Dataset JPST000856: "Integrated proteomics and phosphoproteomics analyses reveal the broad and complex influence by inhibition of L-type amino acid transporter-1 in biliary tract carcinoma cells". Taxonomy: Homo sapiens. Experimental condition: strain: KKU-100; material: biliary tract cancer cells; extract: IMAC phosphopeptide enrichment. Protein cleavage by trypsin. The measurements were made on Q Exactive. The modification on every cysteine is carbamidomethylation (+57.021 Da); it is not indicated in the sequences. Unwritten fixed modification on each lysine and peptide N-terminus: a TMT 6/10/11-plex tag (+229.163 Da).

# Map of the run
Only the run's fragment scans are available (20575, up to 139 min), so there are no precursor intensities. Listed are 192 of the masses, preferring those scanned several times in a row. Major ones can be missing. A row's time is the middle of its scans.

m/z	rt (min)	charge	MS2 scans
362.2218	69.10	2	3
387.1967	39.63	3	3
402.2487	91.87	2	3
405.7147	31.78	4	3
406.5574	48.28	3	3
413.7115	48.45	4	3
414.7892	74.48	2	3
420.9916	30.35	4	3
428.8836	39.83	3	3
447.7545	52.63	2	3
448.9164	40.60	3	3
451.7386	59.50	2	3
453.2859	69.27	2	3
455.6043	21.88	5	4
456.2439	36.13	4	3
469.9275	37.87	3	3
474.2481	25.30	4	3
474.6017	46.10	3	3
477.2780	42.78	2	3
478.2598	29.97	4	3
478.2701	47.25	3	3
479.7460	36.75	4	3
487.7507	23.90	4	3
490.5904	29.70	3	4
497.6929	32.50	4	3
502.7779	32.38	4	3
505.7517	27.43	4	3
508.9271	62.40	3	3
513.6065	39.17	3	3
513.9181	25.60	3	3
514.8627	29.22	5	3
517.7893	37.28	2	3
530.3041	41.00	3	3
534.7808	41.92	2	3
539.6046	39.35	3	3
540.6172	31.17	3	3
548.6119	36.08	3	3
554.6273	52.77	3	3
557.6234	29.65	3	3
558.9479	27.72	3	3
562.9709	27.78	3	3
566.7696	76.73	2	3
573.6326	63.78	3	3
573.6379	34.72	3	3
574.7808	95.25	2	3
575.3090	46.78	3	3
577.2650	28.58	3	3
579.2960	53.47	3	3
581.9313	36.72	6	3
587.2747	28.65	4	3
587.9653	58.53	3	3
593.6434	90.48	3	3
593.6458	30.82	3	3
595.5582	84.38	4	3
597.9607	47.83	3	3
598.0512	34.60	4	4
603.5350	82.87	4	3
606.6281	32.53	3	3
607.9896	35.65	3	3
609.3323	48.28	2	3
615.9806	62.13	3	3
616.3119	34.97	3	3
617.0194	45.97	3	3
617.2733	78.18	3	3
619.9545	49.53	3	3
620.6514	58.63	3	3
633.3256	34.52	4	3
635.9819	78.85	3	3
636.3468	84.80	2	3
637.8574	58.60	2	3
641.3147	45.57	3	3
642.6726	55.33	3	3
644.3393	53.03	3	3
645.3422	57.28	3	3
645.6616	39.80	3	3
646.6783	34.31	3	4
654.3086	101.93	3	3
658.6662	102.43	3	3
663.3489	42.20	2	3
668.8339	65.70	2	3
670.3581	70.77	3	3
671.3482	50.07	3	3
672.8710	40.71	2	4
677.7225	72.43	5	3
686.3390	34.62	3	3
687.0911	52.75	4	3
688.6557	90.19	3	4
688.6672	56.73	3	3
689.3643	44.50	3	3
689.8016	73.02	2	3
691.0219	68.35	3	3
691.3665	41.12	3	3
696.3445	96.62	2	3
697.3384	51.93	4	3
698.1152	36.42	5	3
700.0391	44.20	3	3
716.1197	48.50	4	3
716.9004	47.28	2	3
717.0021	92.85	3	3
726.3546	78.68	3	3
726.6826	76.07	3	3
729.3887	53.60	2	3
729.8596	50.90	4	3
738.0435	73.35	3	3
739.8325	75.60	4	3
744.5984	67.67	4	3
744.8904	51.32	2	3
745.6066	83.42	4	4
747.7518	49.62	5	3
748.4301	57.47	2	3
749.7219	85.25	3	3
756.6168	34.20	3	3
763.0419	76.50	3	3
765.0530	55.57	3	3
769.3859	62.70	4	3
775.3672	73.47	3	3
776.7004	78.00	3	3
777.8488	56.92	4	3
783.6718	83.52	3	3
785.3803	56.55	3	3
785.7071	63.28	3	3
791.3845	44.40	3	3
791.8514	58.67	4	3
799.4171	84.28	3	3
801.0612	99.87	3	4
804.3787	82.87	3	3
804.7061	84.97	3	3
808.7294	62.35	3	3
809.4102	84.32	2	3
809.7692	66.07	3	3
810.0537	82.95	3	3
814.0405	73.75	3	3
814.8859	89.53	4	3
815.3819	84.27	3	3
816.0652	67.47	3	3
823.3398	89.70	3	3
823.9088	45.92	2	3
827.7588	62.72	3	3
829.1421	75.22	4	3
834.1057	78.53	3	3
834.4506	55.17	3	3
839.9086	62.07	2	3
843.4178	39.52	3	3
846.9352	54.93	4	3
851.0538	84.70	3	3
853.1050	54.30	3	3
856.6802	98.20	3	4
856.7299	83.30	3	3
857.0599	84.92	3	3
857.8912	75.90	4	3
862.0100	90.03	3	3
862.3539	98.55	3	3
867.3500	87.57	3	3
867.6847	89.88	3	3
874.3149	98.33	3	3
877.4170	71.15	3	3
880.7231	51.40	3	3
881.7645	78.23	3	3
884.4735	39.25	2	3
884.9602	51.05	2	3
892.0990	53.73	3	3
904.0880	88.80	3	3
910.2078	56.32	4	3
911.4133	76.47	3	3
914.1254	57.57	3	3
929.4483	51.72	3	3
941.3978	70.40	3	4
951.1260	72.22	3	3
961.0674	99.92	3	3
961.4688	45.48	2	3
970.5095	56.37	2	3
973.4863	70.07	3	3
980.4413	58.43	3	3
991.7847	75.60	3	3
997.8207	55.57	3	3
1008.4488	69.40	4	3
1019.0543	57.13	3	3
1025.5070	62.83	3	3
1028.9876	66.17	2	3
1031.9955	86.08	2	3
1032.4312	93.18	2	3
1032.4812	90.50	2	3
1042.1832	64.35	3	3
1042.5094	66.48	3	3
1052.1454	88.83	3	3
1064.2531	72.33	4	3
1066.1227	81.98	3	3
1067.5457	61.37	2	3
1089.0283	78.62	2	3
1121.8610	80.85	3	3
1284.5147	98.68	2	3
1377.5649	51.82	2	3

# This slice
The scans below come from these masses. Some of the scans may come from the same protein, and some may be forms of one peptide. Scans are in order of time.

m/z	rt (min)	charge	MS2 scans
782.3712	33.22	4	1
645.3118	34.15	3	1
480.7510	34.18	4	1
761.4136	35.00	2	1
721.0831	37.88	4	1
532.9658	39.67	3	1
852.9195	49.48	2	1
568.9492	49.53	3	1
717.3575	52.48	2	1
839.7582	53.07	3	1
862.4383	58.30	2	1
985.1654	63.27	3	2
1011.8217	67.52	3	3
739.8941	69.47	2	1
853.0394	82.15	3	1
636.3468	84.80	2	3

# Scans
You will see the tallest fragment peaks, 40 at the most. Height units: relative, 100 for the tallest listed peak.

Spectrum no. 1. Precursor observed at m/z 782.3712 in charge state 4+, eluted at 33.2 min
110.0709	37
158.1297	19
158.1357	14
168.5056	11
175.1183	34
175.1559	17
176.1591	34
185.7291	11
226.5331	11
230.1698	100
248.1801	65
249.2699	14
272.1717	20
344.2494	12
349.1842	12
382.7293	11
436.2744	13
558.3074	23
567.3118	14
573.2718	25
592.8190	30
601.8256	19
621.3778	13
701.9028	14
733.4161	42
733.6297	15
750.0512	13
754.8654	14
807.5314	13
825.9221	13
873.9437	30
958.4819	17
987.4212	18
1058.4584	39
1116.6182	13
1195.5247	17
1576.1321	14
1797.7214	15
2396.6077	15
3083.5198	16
Assignment: GTKGS[Phospho]EDS[Phospho]PPKHAGNNESHSSR
Match confidence: 0.60
Competing matches: GT[Phospho]KGSEDS[Phospho]PPKHAGNNESHSSR (0.30)
These differ only in where the modification sits.
Source protein: Phosphatidylserine synthase 1 (PTDSS1, P48651)
Annotated peaks under the best match:
110.0709	37	imm(H)
158.1297	19	?
158.1357	14	?
168.5056	11	?
175.1183	34	y1
175.1559	17	?
176.1591	34	?
185.7291	11	?
226.5331	11	?
230.1698	100	whole tag
248.1801	65	?
249.2699	14	?
272.1717	20	?
344.2494	12	?
349.1842	12	y3
382.7293	11	?
436.2744	13	b5-H3PO4++
558.3074	23	b7-H3PO4++
567.3118	14	?
573.2718	25	y5
592.8190	30	?
601.8256	19	?
621.3778	13	?
701.9028	14	?
733.4161	42	?
733.6297	15	?
750.0512	13	?
754.8654	14	?
807.5314	13	?
825.9221	13	?
873.9437	30	y14++
958.4819	17	?
987.4212	18	y9
1058.4584	39	y10
1116.6182	13	?
1195.5247	17	y11
1576.1321	14	?
1797.7214	15	?
2396.6077	15	?
3083.5198	16	?

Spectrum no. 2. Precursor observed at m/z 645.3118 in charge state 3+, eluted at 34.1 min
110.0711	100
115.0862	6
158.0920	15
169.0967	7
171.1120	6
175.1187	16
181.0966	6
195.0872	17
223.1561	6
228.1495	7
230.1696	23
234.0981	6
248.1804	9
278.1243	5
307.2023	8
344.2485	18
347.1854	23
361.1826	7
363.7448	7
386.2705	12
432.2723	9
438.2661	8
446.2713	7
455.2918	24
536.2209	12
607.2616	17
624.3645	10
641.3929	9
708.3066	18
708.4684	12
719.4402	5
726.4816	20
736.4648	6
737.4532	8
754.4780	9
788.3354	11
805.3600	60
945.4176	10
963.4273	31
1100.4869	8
Assignment: RS[Phospho]PALHGTPTAGCGSR
Match confidence: 0.70
Competing matches: RSPALHGT[Phospho]PTAGCGSR (0.30)
These differ only in where the modification sits.
Source protein: Structure-specific endonuclease subunit SLX4 (SLX4, Q8IY92)
Annotated peaks under the best match:
110.0711	100	imm(H)
115.0862	6	?
158.0920	15	y1-NH3
169.0967	7	internal-PA
171.1120	6	?
175.1187	16	y1
181.0966	6	?
195.0872	17	internal-HG
223.1561	6	?
228.1495	7	b2-H3PO4++
230.1696	23	whole tag
234.0981	6	?
248.1804	9	?
278.1243	5	?
307.2023	8	?
344.2485	18	?
347.1854	23	?
361.1826	7	b4++
363.7448	7	?
386.2705	12	b1
432.2723	9	?
438.2661	8	?
446.2713	7	?
455.2918	24	b2-H3PO4
536.2209	12	y5
607.2616	17	y6
624.3645	10	?
641.3929	9	?
708.3066	18	y7
708.4684	12	?
719.4402	5	?
726.4816	20	?
736.4648	6	b5-H3PO4
737.4532	8	?
754.4780	9	?
788.3354	11	y8-NH3
805.3600	60	y8
945.4176	10	y10-H2O
963.4273	31	y10
1100.4869	8	y11

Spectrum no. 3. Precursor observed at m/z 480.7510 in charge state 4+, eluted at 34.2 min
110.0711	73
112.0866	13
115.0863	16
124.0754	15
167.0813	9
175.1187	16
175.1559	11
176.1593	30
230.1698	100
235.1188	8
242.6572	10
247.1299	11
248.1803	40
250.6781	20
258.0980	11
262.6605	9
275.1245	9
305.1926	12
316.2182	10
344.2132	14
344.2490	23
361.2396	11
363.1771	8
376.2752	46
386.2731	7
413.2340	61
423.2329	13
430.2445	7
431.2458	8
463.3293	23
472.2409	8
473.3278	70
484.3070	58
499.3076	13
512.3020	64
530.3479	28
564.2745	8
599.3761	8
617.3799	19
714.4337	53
Assignment: GGS[Phospho]VPPQHHPSGPK
Match confidence: 0.99
Source protein: Sorting nexin-18 (SNX18, Q96RF0)
Annotated peaks:
110.0711	73	imm(H)
112.0866	13	?
115.0863	16	?
124.0754	15	?
167.0813	9	?
175.1187	16	?
175.1559	11	?
176.1593	30	?
230.1698	100	whole tag
235.1188	8	internal-HP
242.6572	10	?
247.1299	11	internal-HH-CO
248.1803	40	?
250.6781	20	?
258.0980	11	?
262.6605	9	?
275.1245	9	internal-HH
305.1926	12	?
316.2182	10	a2
344.2132	14	b2
344.2490	23	?
361.2396	11	?
363.1771	8	internal-PQH
376.2752	46	y1
386.2731	7	?
413.2340	61	b3-H3PO4
423.2329	13	?
430.2445	7	?
431.2458	8	?
463.3293	23	?
472.2409	8	?
473.3278	70	y2
484.3070	58	?
499.3076	13	?
512.3020	64	b4-H3PO4
530.3479	28	y3
564.2745	8	?
599.3761	8	y4-H2O
617.3799	19	y4
714.4337	53	y5

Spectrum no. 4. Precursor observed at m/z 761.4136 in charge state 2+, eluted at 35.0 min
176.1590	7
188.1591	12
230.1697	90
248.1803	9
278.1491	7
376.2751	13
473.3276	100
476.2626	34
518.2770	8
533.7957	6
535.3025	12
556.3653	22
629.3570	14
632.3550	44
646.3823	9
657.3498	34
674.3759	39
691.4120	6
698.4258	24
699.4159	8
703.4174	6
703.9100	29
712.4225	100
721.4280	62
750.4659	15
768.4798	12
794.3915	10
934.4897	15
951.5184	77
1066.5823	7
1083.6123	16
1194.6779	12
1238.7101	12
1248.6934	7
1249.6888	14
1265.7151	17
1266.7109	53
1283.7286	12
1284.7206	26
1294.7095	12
Assignment: GSGSRPPT[Phospho]PK
Match confidence: 0.99
Source protein: Serine/threonine-protein kinase VRK3 (VRK3, Q8IV63)
Annotated peaks:
176.1590	7	?
188.1591	12	?
230.1697	90	whole tag
248.1803	9	?
278.1491	7	?
376.2751	13	y1
473.3276	100	y2
476.2626	34	b8-H3PO4++
518.2770	8	b4
533.7957	6	?
535.3025	12	?
556.3653	22	y3-H3PO4
629.3570	14	?
632.3550	44	?
646.3823	9	a5
657.3498	34	b5-NH3
674.3759	39	b5
691.4120	6	?
698.4258	24	?
699.4159	8	?
703.4174	6	?
703.9100	29	?
712.4225	100	prec-H3PO4++
721.4280	62	?
750.4659	15	y5-H3PO4
768.4798	12	?
794.3915	10	?
934.4897	15	?
951.5184	77	b8-H3PO4
1066.5823	7	?
1083.6123	16	?
1194.6779	12	?
1238.7101	12	?
1248.6934	7	?
1249.6888	14	?
1265.7151	17	?
1266.7109	53	?
1283.7286	12	?
1284.7206	26	?
1294.7095	12	?

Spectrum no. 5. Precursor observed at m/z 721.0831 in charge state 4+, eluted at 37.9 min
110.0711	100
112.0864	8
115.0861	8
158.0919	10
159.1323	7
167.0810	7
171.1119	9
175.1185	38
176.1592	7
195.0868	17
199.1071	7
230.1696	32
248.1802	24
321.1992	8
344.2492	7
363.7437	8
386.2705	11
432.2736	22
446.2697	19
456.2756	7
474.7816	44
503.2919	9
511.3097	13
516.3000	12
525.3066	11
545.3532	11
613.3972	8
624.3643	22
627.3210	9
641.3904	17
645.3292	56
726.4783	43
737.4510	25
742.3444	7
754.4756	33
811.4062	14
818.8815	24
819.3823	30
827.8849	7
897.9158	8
Assignment: RSPALHGT[Phospho]PTAGCGSRGPS[Phospho]PSASQR
Match confidence: 0.80
Source protein: Structure-specific endonuclease subunit SLX4 (SLX4, Q8IY92), if the peptide is right
Annotated peaks:
110.0711	100	imm(H)
112.0864	8	imm(R-NH3)
115.0861	8	?
158.0919	10	y1-NH3
159.1323	7	?
167.0810	7	?
171.1119	9	internal-PT-CO
175.1185	38	y1
176.1592	7	?
195.0868	17	internal-HG
199.1071	7	internal-PT
230.1696	32	whole tag
248.1802	24	?
321.1992	8	b4++
344.2492	7	?
363.7437	8	?
386.2705	11	b1
432.2736	22	?
446.2697	19	b6++
456.2756	7	b2-NH3
474.7816	44	b7++
503.2919	9	?
511.3097	13	?
516.3000	12	b8-H3PO4++
525.3066	11	?
545.3532	11	?
613.3972	8	a4
624.3643	22	b4-NH3
627.3210	9	y6-H2O
641.3904	17	b4
645.3292	56	y6
726.4783	43	a5
737.4510	25	b5-NH3
742.3444	7	?
754.4756	33	b5
811.4062	14	y8-H3PO4
818.8815	24	?
819.3823	30	?
827.8849	7	b14-H2O++
897.9158	8	?

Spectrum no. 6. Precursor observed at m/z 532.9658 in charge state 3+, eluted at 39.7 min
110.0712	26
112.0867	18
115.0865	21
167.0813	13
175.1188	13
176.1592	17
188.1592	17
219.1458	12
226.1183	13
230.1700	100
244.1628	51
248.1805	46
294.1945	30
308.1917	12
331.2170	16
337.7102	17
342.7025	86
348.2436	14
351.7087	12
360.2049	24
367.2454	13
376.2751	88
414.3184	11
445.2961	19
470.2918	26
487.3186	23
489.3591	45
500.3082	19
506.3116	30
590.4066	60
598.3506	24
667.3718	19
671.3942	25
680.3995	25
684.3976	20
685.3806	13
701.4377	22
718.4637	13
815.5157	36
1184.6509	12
Assignment: TRQS[Phospho]PQTLK
Match confidence: 0.99
Source protein: Serine/threonine-protein kinase VRK3 (VRK3, Q8IV63)
Annotated peaks:
110.0712	26	?
112.0867	18	imm(R-NH3)
115.0865	21	?
167.0813	13	?
175.1188	13	?
176.1592	17	?
188.1592	17	?
219.1458	12	?
226.1183	13	internal-PQ
230.1700	100	whole tag
244.1628	51	b2++
248.1805	46	?
294.1945	30	?
308.1917	12	b3++
331.2170	16	b1
337.7102	17	?
342.7025	86	b4-H3PO4++
348.2436	14	?
351.7087	12	?
360.2049	24	?
367.2454	13	?
376.2751	88	y1
414.3184	11	?
445.2961	19	?
470.2918	26	b2-NH3
487.3186	23	b2
489.3591	45	y2
500.3082	19	prec-H3PO4+++
506.3116	30	?
590.4066	60	y3
598.3506	24	b3-NH3
667.3718	19	?
671.3942	25	?
680.3995	25	?
684.3976	20	b4-H3PO4
685.3806	13	?
701.4377	22	y4-NH3
718.4637	13	y4
815.5157	36	y5
1184.6509	12	?

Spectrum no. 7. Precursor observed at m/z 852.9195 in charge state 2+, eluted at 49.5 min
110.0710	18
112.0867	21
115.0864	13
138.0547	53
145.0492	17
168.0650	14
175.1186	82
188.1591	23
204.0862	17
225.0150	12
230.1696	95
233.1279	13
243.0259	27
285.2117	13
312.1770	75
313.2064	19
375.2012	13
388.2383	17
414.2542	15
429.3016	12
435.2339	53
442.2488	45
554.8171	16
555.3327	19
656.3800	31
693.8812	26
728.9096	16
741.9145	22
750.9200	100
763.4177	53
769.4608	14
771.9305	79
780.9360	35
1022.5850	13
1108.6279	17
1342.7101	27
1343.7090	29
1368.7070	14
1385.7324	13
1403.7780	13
Assignment: M[Oxidation]EITIRNS[Phospho]PYR
Match confidence: 0.55
Source protein: Cyclin-dependent kinase 11B (CDK11B, P21127) (or a close relative), if the peptide is right
Annotated peaks:
110.0710	18	?
112.0867	21	imm(R-NH3)
115.0864	13	?
138.0547	53	?
145.0492	17	?
168.0650	14	?
175.1186	82	y1
188.1591	23	?
204.0862	17	?
225.0150	12	?
230.1696	95	whole tag
233.1279	13	?
243.0259	27	?
285.2117	13	?
312.1770	75	?
313.2064	19	?
375.2012	13	?
388.2383	17	?
414.2542	15	?
429.3016	12	?
435.2339	53	y3
442.2488	45	b2-CH4SO
554.8171	16	?
555.3327	19	b3-CH4SO
656.3800	31	b4-CH4SO
693.8812	26	?
728.9096	16	?
741.9145	22	?
750.9200	100	?
763.4177	53	?
769.4608	14	b5-CH4SO
771.9305	79	?
780.9360	35	?
1022.5850	13	?
1108.6279	17	?
1342.7101	27	?
1343.7090	29	?
1368.7070	14	?
1385.7324	13	?
1403.7780	13	?

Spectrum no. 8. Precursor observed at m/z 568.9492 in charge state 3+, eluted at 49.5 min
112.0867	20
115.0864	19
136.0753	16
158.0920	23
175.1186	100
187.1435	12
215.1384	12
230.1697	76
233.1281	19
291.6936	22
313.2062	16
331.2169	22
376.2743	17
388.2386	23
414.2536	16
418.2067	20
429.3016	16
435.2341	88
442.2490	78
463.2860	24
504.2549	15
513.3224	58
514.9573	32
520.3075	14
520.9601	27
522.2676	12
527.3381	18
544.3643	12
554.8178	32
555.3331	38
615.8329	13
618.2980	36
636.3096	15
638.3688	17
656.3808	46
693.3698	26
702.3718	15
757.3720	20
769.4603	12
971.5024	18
Assignment: M[Oxidation]EIT[Phospho]IRNSPYR
Match confidence: 0.65
Competing matches: M[Oxidation]EITIRNS[Phospho]PYR (0.30)
These differ only in where the modification sits.
Source protein: Cyclin-dependent kinase 11B (CDK11B, P21127) (or a close relative)
Annotated peaks under the best match:
112.0867	20	imm(R-NH3)
115.0864	19	?
136.0753	16	imm(Y)
158.0920	23	y1-NH3
175.1186	100	y1
187.1435	12	?
215.1384	12	?
230.1697	76	whole tag
233.1281	19	?
291.6936	22	?
313.2062	16	?
331.2169	22	?
376.2743	17	?
388.2386	23	?
414.2536	16	?
418.2067	20	y3-NH3
429.3016	16	?
435.2341	88	y3
442.2490	78	b2-CH4SO
463.2860	24	?
504.2549	15	y4-H2O
513.3224	58	?
514.9573	32	?
520.3075	14	?
520.9601	27	?
522.2676	12	y4
527.3381	18	?
544.3643	12	?
554.8178	32	?
555.3331	38	b3-CH4SO
615.8329	13	y10-H3PO4++
618.2980	36	y5-H2O
636.3096	15	y5
638.3688	17	?
656.3808	46	?
693.3698	26	?
702.3718	15	b4-H3PO4
757.3720	20	?
769.4603	12	?
971.5024	18	?

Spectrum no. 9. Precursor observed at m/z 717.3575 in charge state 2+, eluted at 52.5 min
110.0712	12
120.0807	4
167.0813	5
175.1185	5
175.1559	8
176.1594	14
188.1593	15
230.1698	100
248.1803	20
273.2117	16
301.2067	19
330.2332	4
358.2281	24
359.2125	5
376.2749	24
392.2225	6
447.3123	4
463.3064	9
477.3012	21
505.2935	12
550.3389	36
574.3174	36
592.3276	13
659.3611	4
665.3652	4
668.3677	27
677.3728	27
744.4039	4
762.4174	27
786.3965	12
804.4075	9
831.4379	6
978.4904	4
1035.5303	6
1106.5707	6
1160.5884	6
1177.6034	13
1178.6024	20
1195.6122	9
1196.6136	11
Assignment: AGFS[Phospho]PDSSK
Match confidence: 0.99
Source protein: Mediator of RNA polymerase II transcription subunit 26 (MED26, O95402)
Annotated peaks:
110.0712	12	?
120.0807	4	imm(F)
167.0813	5	?
175.1185	5	?
175.1559	8	?
176.1594	14	?
188.1593	15	?
230.1698	100	whole tag
248.1803	20	?
273.2117	16	a1
301.2067	19	b1
330.2332	4	a2
358.2281	24	b2
359.2125	5	?
376.2749	24	y1
392.2225	6	?
447.3123	4	?
463.3064	9	y2
477.3012	21	a3
505.2935	12	b3
550.3389	36	y3
574.3174	36	b4-H3PO4
592.3276	13	?
659.3611	4	?
665.3652	4	y4
668.3677	27	prec-H3PO4++
677.3728	27	?
744.4039	4	y5-H2O
762.4174	27	y5
786.3965	12	b6-H3PO4
804.4075	9	?
831.4379	6	y6-H3PO4
978.4904	4	?
1035.5303	6	y8-H3PO4
1106.5707	6	?
1160.5884	6	?
1177.6034	13	?
1178.6024	20	?
1195.6122	9	?
1196.6136	11	?

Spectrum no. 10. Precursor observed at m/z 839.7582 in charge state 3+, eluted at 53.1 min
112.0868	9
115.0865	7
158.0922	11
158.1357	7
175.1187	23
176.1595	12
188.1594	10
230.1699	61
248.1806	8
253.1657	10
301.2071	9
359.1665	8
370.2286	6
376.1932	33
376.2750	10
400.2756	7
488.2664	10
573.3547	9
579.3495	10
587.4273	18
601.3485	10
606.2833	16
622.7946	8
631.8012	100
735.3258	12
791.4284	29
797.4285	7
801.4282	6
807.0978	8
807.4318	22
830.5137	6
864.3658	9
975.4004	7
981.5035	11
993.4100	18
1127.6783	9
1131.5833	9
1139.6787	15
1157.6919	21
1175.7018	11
Assignment: KSS[Phospho]SLVDIREEETEGGSR
Match confidence: 0.35
Competing matches: KSSS[Phospho]LVDIREEETEGGSR (0.35); KS[Phospho]SSLVDIREEETEGGSR (0.30)
These differ only in where the modification sits.
Source protein: Alsin (ALS2, Q96Q42)
Annotated peaks under the best match:
112.0868	9	imm(R-NH3)
115.0865	7	?
158.0922	11	y1-NH3
158.1357	7	?
175.1187	23	y1
176.1595	12	?
188.1594	10	?
230.1699	61	whole tag
248.1806	8	?
253.1657	10	?
301.2071	9	?
359.1665	8	y4-NH3
370.2286	6	?
376.1932	33	y4
376.2750	10	?
400.2756	7	?
488.2664	10	?
573.3547	9	?
579.3495	10	b7-H3PO4++
587.4273	18	b1
601.3485	10	?
606.2833	16	y6
622.7946	8	y11-H2O++
631.8012	100	y11++
735.3258	12	y7
791.4284	29	?
797.4285	7	?
801.4282	6	?
807.0978	8	prec-H3PO4+++
807.4318	22	prec-H3PO4+++ M+1
830.5137	6	b4-H3PO4
864.3658	9	y8
975.4004	7	y9-H2O
981.5035	11	?
993.4100	18	y9
1127.6783	9	?
1131.5833	9	?
1139.6787	15	?
1157.6919	21	b7-H3PO4
1175.7018	11	?

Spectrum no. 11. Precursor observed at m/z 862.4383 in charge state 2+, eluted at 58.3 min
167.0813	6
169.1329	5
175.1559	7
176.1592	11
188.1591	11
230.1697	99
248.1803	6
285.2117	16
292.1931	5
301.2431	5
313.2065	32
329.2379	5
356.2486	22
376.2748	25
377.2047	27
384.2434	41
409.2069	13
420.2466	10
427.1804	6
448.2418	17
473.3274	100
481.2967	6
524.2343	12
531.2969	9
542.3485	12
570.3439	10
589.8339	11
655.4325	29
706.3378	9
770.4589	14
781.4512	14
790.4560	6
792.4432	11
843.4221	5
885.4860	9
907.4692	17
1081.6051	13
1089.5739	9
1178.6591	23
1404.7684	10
Assignment: M[Oxidation]APPVDDLS[Phospho]PK
Match confidence: 0.99
Source protein: PHD finger protein 3 (PHF3, Q92576)
Annotated peaks:
167.0813	6	?
169.1329	5	?
175.1559	7	?
176.1592	11	?
188.1591	11	?
230.1697	99	whole tag
248.1803	6	?
285.2117	16	?
292.1931	5	?
301.2431	5	?
313.2065	32	?
329.2379	5	?
356.2486	22	?
376.2748	25	y1
377.2047	27	b1
384.2434	41	b2-CH4SO
409.2069	13	internal-PPVD
420.2466	10	a2
427.1804	6	internal-PVDD
448.2418	17	b2
473.3274	100	y2
481.2967	6	b3-CH4SO
524.2343	12	internal-PPVDD
531.2969	9	?
542.3485	12	y3-H3PO4
570.3439	10	?
589.8339	11	y9-H3PO4++
655.4325	29	y4-H3PO4
706.3378	9	?
770.4589	14	y5-H3PO4
781.4512	14	?
790.4560	6	?
792.4432	11	b6-CH4SO
843.4221	5	?
885.4860	9	y6-H3PO4
907.4692	17	b7-CH4SO
1081.6051	13	y8-H3PO4
1089.5739	9	?
1178.6591	23	y9-H3PO4
1404.7684	10	?

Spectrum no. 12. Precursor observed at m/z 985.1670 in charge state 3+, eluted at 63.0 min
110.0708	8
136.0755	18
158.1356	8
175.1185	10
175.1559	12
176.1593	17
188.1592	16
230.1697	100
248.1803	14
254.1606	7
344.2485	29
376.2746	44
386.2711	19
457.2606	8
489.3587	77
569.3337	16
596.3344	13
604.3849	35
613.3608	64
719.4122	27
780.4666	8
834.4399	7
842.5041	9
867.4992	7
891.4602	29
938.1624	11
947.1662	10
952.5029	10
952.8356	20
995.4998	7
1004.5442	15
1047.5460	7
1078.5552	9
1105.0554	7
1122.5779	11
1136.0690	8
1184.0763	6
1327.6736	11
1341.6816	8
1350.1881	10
Assignment: RGTSPRPPEGGLGYS[Phospho]QLGDDDLK
Match confidence: 0.50
Competing matches: RGTS[Phospho]PRPPEGGLGYSQLGDDDLK (0.35)
These differ only in where the modification sits.
Source protein: Cyclin-dependent kinase 11B (CDK11B, P21127) (or a close relative)
Annotated peaks under the best match:
110.0708	8	?
136.0755	18	imm(Y)
158.1356	8	?
175.1185	10	?
175.1559	12	?
176.1593	17	?
188.1592	16	?
230.1697	100	whole tag
248.1803	14	?
254.1606	7	internal-PR
344.2485	29	?
376.2746	44	y1
386.2711	19	b1
457.2606	8	?
489.3587	77	y2
569.3337	16	?
596.3344	13	?
604.3849	35	y3
613.3608	64	b4-H2O
719.4122	27	y4
780.4666	8	?
834.4399	7	y5
842.5041	9	?
867.4992	7	b6-NH3
891.4602	29	y6
938.1624	11	?
947.1662	10	?
952.5029	10	prec-H3PO4+++
952.8356	20	prec-H3PO4+++ M+1
995.4998	7	?
1004.5442	15	y7
1047.5460	7	?
1078.5552	9	?
1105.0554	7	?
1122.5779	11	?
1136.0690	8	?
1184.0763	6	b21-H3PO4++
1327.6736	11	?
1341.6816	8	?
1350.1881	10	?

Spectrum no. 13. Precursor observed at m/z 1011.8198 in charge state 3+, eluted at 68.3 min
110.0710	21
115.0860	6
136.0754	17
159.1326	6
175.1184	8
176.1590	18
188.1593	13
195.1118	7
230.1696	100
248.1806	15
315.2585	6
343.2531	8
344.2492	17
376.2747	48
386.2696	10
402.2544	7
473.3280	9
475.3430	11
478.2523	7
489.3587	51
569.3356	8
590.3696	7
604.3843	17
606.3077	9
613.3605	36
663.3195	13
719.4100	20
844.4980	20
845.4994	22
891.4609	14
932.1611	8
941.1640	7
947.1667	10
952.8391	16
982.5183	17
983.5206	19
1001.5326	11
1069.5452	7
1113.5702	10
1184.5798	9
Assignment: RGTS[Phospho]PRPPEGGLGYS[Phospho]QLGDDDLK
Match confidence: 0.50
Competing matches: RGTS[Phospho]PRPPEGGLGY[Phospho]SQLGDDDLK (0.20); RGTSPRPPEGGLGY[Phospho]S[Phospho]QLGDDDLK (0.10)
These differ only in where the modification sits.
Source protein: Cyclin-dependent kinase 11B (CDK11B, P21127) (or a close relative), if the peptide is right
Annotated peaks under the best match:
110.0710	21	?
115.0860	6	?
136.0754	17	imm(Y)
159.1326	6	?
175.1184	8	?
176.1590	18	?
188.1593	13	?
195.1118	7	?
230.1696	100	whole tag
248.1806	15	?
315.2585	6	?
343.2531	8	?
344.2492	17	?
376.2747	48	y1
386.2696	10	b1
402.2544	7	?
473.3280	9	?
475.3430	11	?
478.2523	7	?
489.3587	51	y2
569.3356	8	?
590.3696	7	?
604.3843	17	y3
606.3077	9	?
613.3605	36	b4-H3PO4
663.3195	13	?
719.4100	20	y4
844.4980	20	?
845.4994	22	?
891.4609	14	y6
932.1611	8	?
941.1640	7	?
947.1667	10	?
952.8391	16	?
982.5183	17	?
983.5206	19	?
1001.5326	11	?
1069.5452	7	?
1113.5702	10	?
1184.5798	9	?

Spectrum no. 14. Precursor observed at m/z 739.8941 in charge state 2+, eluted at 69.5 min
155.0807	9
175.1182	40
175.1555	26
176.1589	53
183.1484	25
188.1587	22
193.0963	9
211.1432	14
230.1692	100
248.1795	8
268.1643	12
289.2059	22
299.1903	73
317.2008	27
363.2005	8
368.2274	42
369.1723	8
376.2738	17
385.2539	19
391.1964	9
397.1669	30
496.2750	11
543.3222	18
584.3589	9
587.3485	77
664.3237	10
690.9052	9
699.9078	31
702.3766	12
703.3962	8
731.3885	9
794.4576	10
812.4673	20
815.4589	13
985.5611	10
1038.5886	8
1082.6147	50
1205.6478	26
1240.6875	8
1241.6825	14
Assignment: S[Phospho]PGLLDTTPIR
Match confidence: 0.99
Source protein: Structure-specific endonuclease subunit SLX4 (SLX4, Q8IY92)
Annotated peaks:
155.0807	9	?
175.1182	40	y1
175.1555	26	?
176.1589	53	?
183.1484	25	?
188.1587	22	?
193.0963	9	?
211.1432	14	?
230.1692	100	whole tag
248.1795	8	?
268.1643	12	internal-PGL
289.2059	22	?
299.1903	73	?
317.2008	27	?
363.2005	8	?
368.2274	42	y3-NH3
369.1723	8	a1
376.2738	17	?
385.2539	19	y3
391.1964	9	?
397.1669	30	b1
496.2750	11	internal-PGLLD
543.3222	18	?
584.3589	9	?
587.3485	77	y5
664.3237	10	b4
690.9052	9	prec-H3PO4++
699.9078	31	?
702.3766	12	y6
703.3962	8	?
731.3885	9	?
794.4576	10	b6-H3PO4
812.4673	20	?
815.4589	13	y7
985.5611	10	y9
1038.5886	8	?
1082.6147	50	y10
1205.6478	26	?
1240.6875	8	?
1241.6825	14	?

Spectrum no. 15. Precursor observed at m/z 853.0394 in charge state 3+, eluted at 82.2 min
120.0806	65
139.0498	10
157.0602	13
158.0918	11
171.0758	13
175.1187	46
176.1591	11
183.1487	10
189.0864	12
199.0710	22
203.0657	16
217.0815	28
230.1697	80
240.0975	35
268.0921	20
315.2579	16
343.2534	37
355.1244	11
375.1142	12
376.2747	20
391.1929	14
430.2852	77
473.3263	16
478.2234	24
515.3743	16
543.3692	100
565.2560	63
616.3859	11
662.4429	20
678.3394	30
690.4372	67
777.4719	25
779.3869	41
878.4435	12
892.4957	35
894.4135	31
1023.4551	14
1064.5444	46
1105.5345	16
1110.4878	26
Assignment: LSLFSDGDSS[Phospho]ESEDTLSSSER
Match confidence: 0.65
Competing matches: LSLFSDGDS[Phospho]SESEDTLSSSER (0.30)
These differ only in where the modification sits.
Source protein: Serine/threonine-protein kinase VRK3 (VRK3, Q8IV63)
Annotated peaks under the best match:
120.0806	65	imm(F)
139.0498	10	?
157.0602	13	?
158.0918	11	y1-NH3
171.0758	13	?
175.1187	46	y1
176.1591	11	?
183.1487	10	?
189.0864	12	internal-ES-CO
199.0710	22	internal-ES-H2O
203.0657	16	internal-SD
217.0815	28	internal-ES
230.1697	80	whole tag
240.0975	35	?
268.0921	20	?
315.2579	16	a1
343.2534	37	b1
355.1244	11	?
375.1142	12	internal-SDGD
376.2747	20	?
391.1929	14	y3
430.2852	77	b2
473.3263	16	?
478.2234	24	y4
515.3743	16	a3
543.3692	100	b3
565.2560	63	y5
616.3859	11	?
662.4429	20	a4
678.3394	30	y6
690.4372	67	b4
777.4719	25	b5
779.3869	41	y7
878.4435	12	?
892.4957	35	b6
894.4135	31	y8
1023.4551	14	y9
1064.5444	46	b8
1105.5345	16	?
1110.4878	26	y10

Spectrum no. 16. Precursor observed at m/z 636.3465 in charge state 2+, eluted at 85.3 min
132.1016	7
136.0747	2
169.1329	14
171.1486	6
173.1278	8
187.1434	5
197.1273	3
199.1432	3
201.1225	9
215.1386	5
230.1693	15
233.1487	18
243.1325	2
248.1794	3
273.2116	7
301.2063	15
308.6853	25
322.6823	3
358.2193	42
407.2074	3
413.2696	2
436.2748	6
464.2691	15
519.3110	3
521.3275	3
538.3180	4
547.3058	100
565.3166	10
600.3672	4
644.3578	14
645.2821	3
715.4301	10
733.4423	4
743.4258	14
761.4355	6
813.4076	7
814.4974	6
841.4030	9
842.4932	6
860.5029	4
Assignment: AYT[Phospho]PVVVTL
Match confidence: 0.99
Source protein: Cyclin-dependent kinase 11B (CDK11B, P21127)
Annotated peaks:
132.1016	7	y1
136.0747	2	imm(Y)
169.1329	14	internal-PV-CO
171.1486	6	internal-VV-CO
173.1278	8	internal-VT-CO
187.1434	5	?
197.1273	3	internal-PV
199.1432	3	internal-VV
201.1225	9	internal-VT
215.1386	5	y2-H2O
230.1693	15	whole tag
233.1487	18	y2
243.1325	2	?
248.1794	3	?
273.2116	7	a1
301.2063	15	b1
308.6853	25	?
322.6823	3	?
358.2193	42	?
407.2074	3	?
413.2696	2	?
436.2748	6	a2
464.2691	15	b2
519.3110	3	?
521.3275	3	?
538.3180	4	?
547.3058	100	b3-H3PO4
565.3166	10	?
600.3672	4	?
644.3578	14	b4-H3PO4
645.2821	3	b3
715.4301	10	?
733.4423	4	?
743.4258	14	b5-H3PO4
761.4355	6	?
813.4076	7	a5
814.4974	6	?
841.4030	9	b5
842.4932	6	b6-H3PO4
860.5029	4	?

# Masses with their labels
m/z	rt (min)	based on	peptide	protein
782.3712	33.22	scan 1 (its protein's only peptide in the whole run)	GTKGS[Phospho]EDS[Phospho]PPKHAGNNESHSSR (site uncertain)	PTDSS1 (rests on one peptide)
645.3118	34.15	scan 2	RS[Phospho]PALHGTPTAGCGSR (site uncertain)	SLX4
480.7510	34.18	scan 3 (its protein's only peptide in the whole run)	GGS[Phospho]VPPQHHPSGPK	SNX18 (rests on one peptide)
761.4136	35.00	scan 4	GSGSRPPT[Phospho]PK	VRK3
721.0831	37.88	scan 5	RSPALHGT[Phospho]PTAGCGSRGPS[Phospho]PSASQR (uncertain)	SLX4, if the peptide is right
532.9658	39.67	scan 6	TRQS[Phospho]PQTLK	VRK3
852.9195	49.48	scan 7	M[Oxidation]EITIRNS[Phospho]PYR (uncertain)	CDK11B (or a close relative), if the peptide is right
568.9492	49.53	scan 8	M[Oxidation]EIT[Phospho]IRNSPYR (site uncertain)	CDK11B (or a close relative)
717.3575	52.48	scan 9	AGFS[Phospho]PDSSK	MED26
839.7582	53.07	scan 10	KSS[Phospho]SLVDIREEETEGGSR (site uncertain)	ALS2
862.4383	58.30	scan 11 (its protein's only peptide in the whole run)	M[Oxidation]APPVDDLS[Phospho]PK	PHF3 (rests on one peptide)
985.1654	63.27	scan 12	RGTSPRPPEGGLGYS[Phospho]QLGDDDLK (site uncertain)	CDK11B (or a close relative)
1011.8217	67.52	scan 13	RGTS[Phospho]PRPPEGGLGYS[Phospho]QLGDDDLK (only a guess)	CDK11B (or a close relative), if the peptide is right
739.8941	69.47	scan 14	S[Phospho]PGLLDTTPIR	SLX4
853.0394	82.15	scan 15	LSLFSDGDSS[Phospho]ESEDTLSSSER (site uncertain)	VRK3
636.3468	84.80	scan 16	AYT[Phospho]PVVVTL	CDK11B

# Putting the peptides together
- Scans 2 and 14: 2 peptides of Structure-specific endonuclease subunit SLX4 (SLX4, Q8IY92). These scans cover residues 583-598 and 1469-1479 of its 1834 residues. Scan 5 may belong here too.
- Scans 4, 6 and 15: 3 peptides of Serine/threonine-protein kinase VRK3 (VRK3, Q8IV63). These scans cover residues 74-94, 97-106 and 133-141 of its 474 residues.
- Scans 8, 12 and 16: 3 peptides of Cyclin-dependent kinase 11B (CDK11B, P21127). These scans cover residues 58-68, 593-601 and 749-771 of its 795 residues. 2 of the peptides could also come from a close relative. Scans 7 and 13 may belong here too.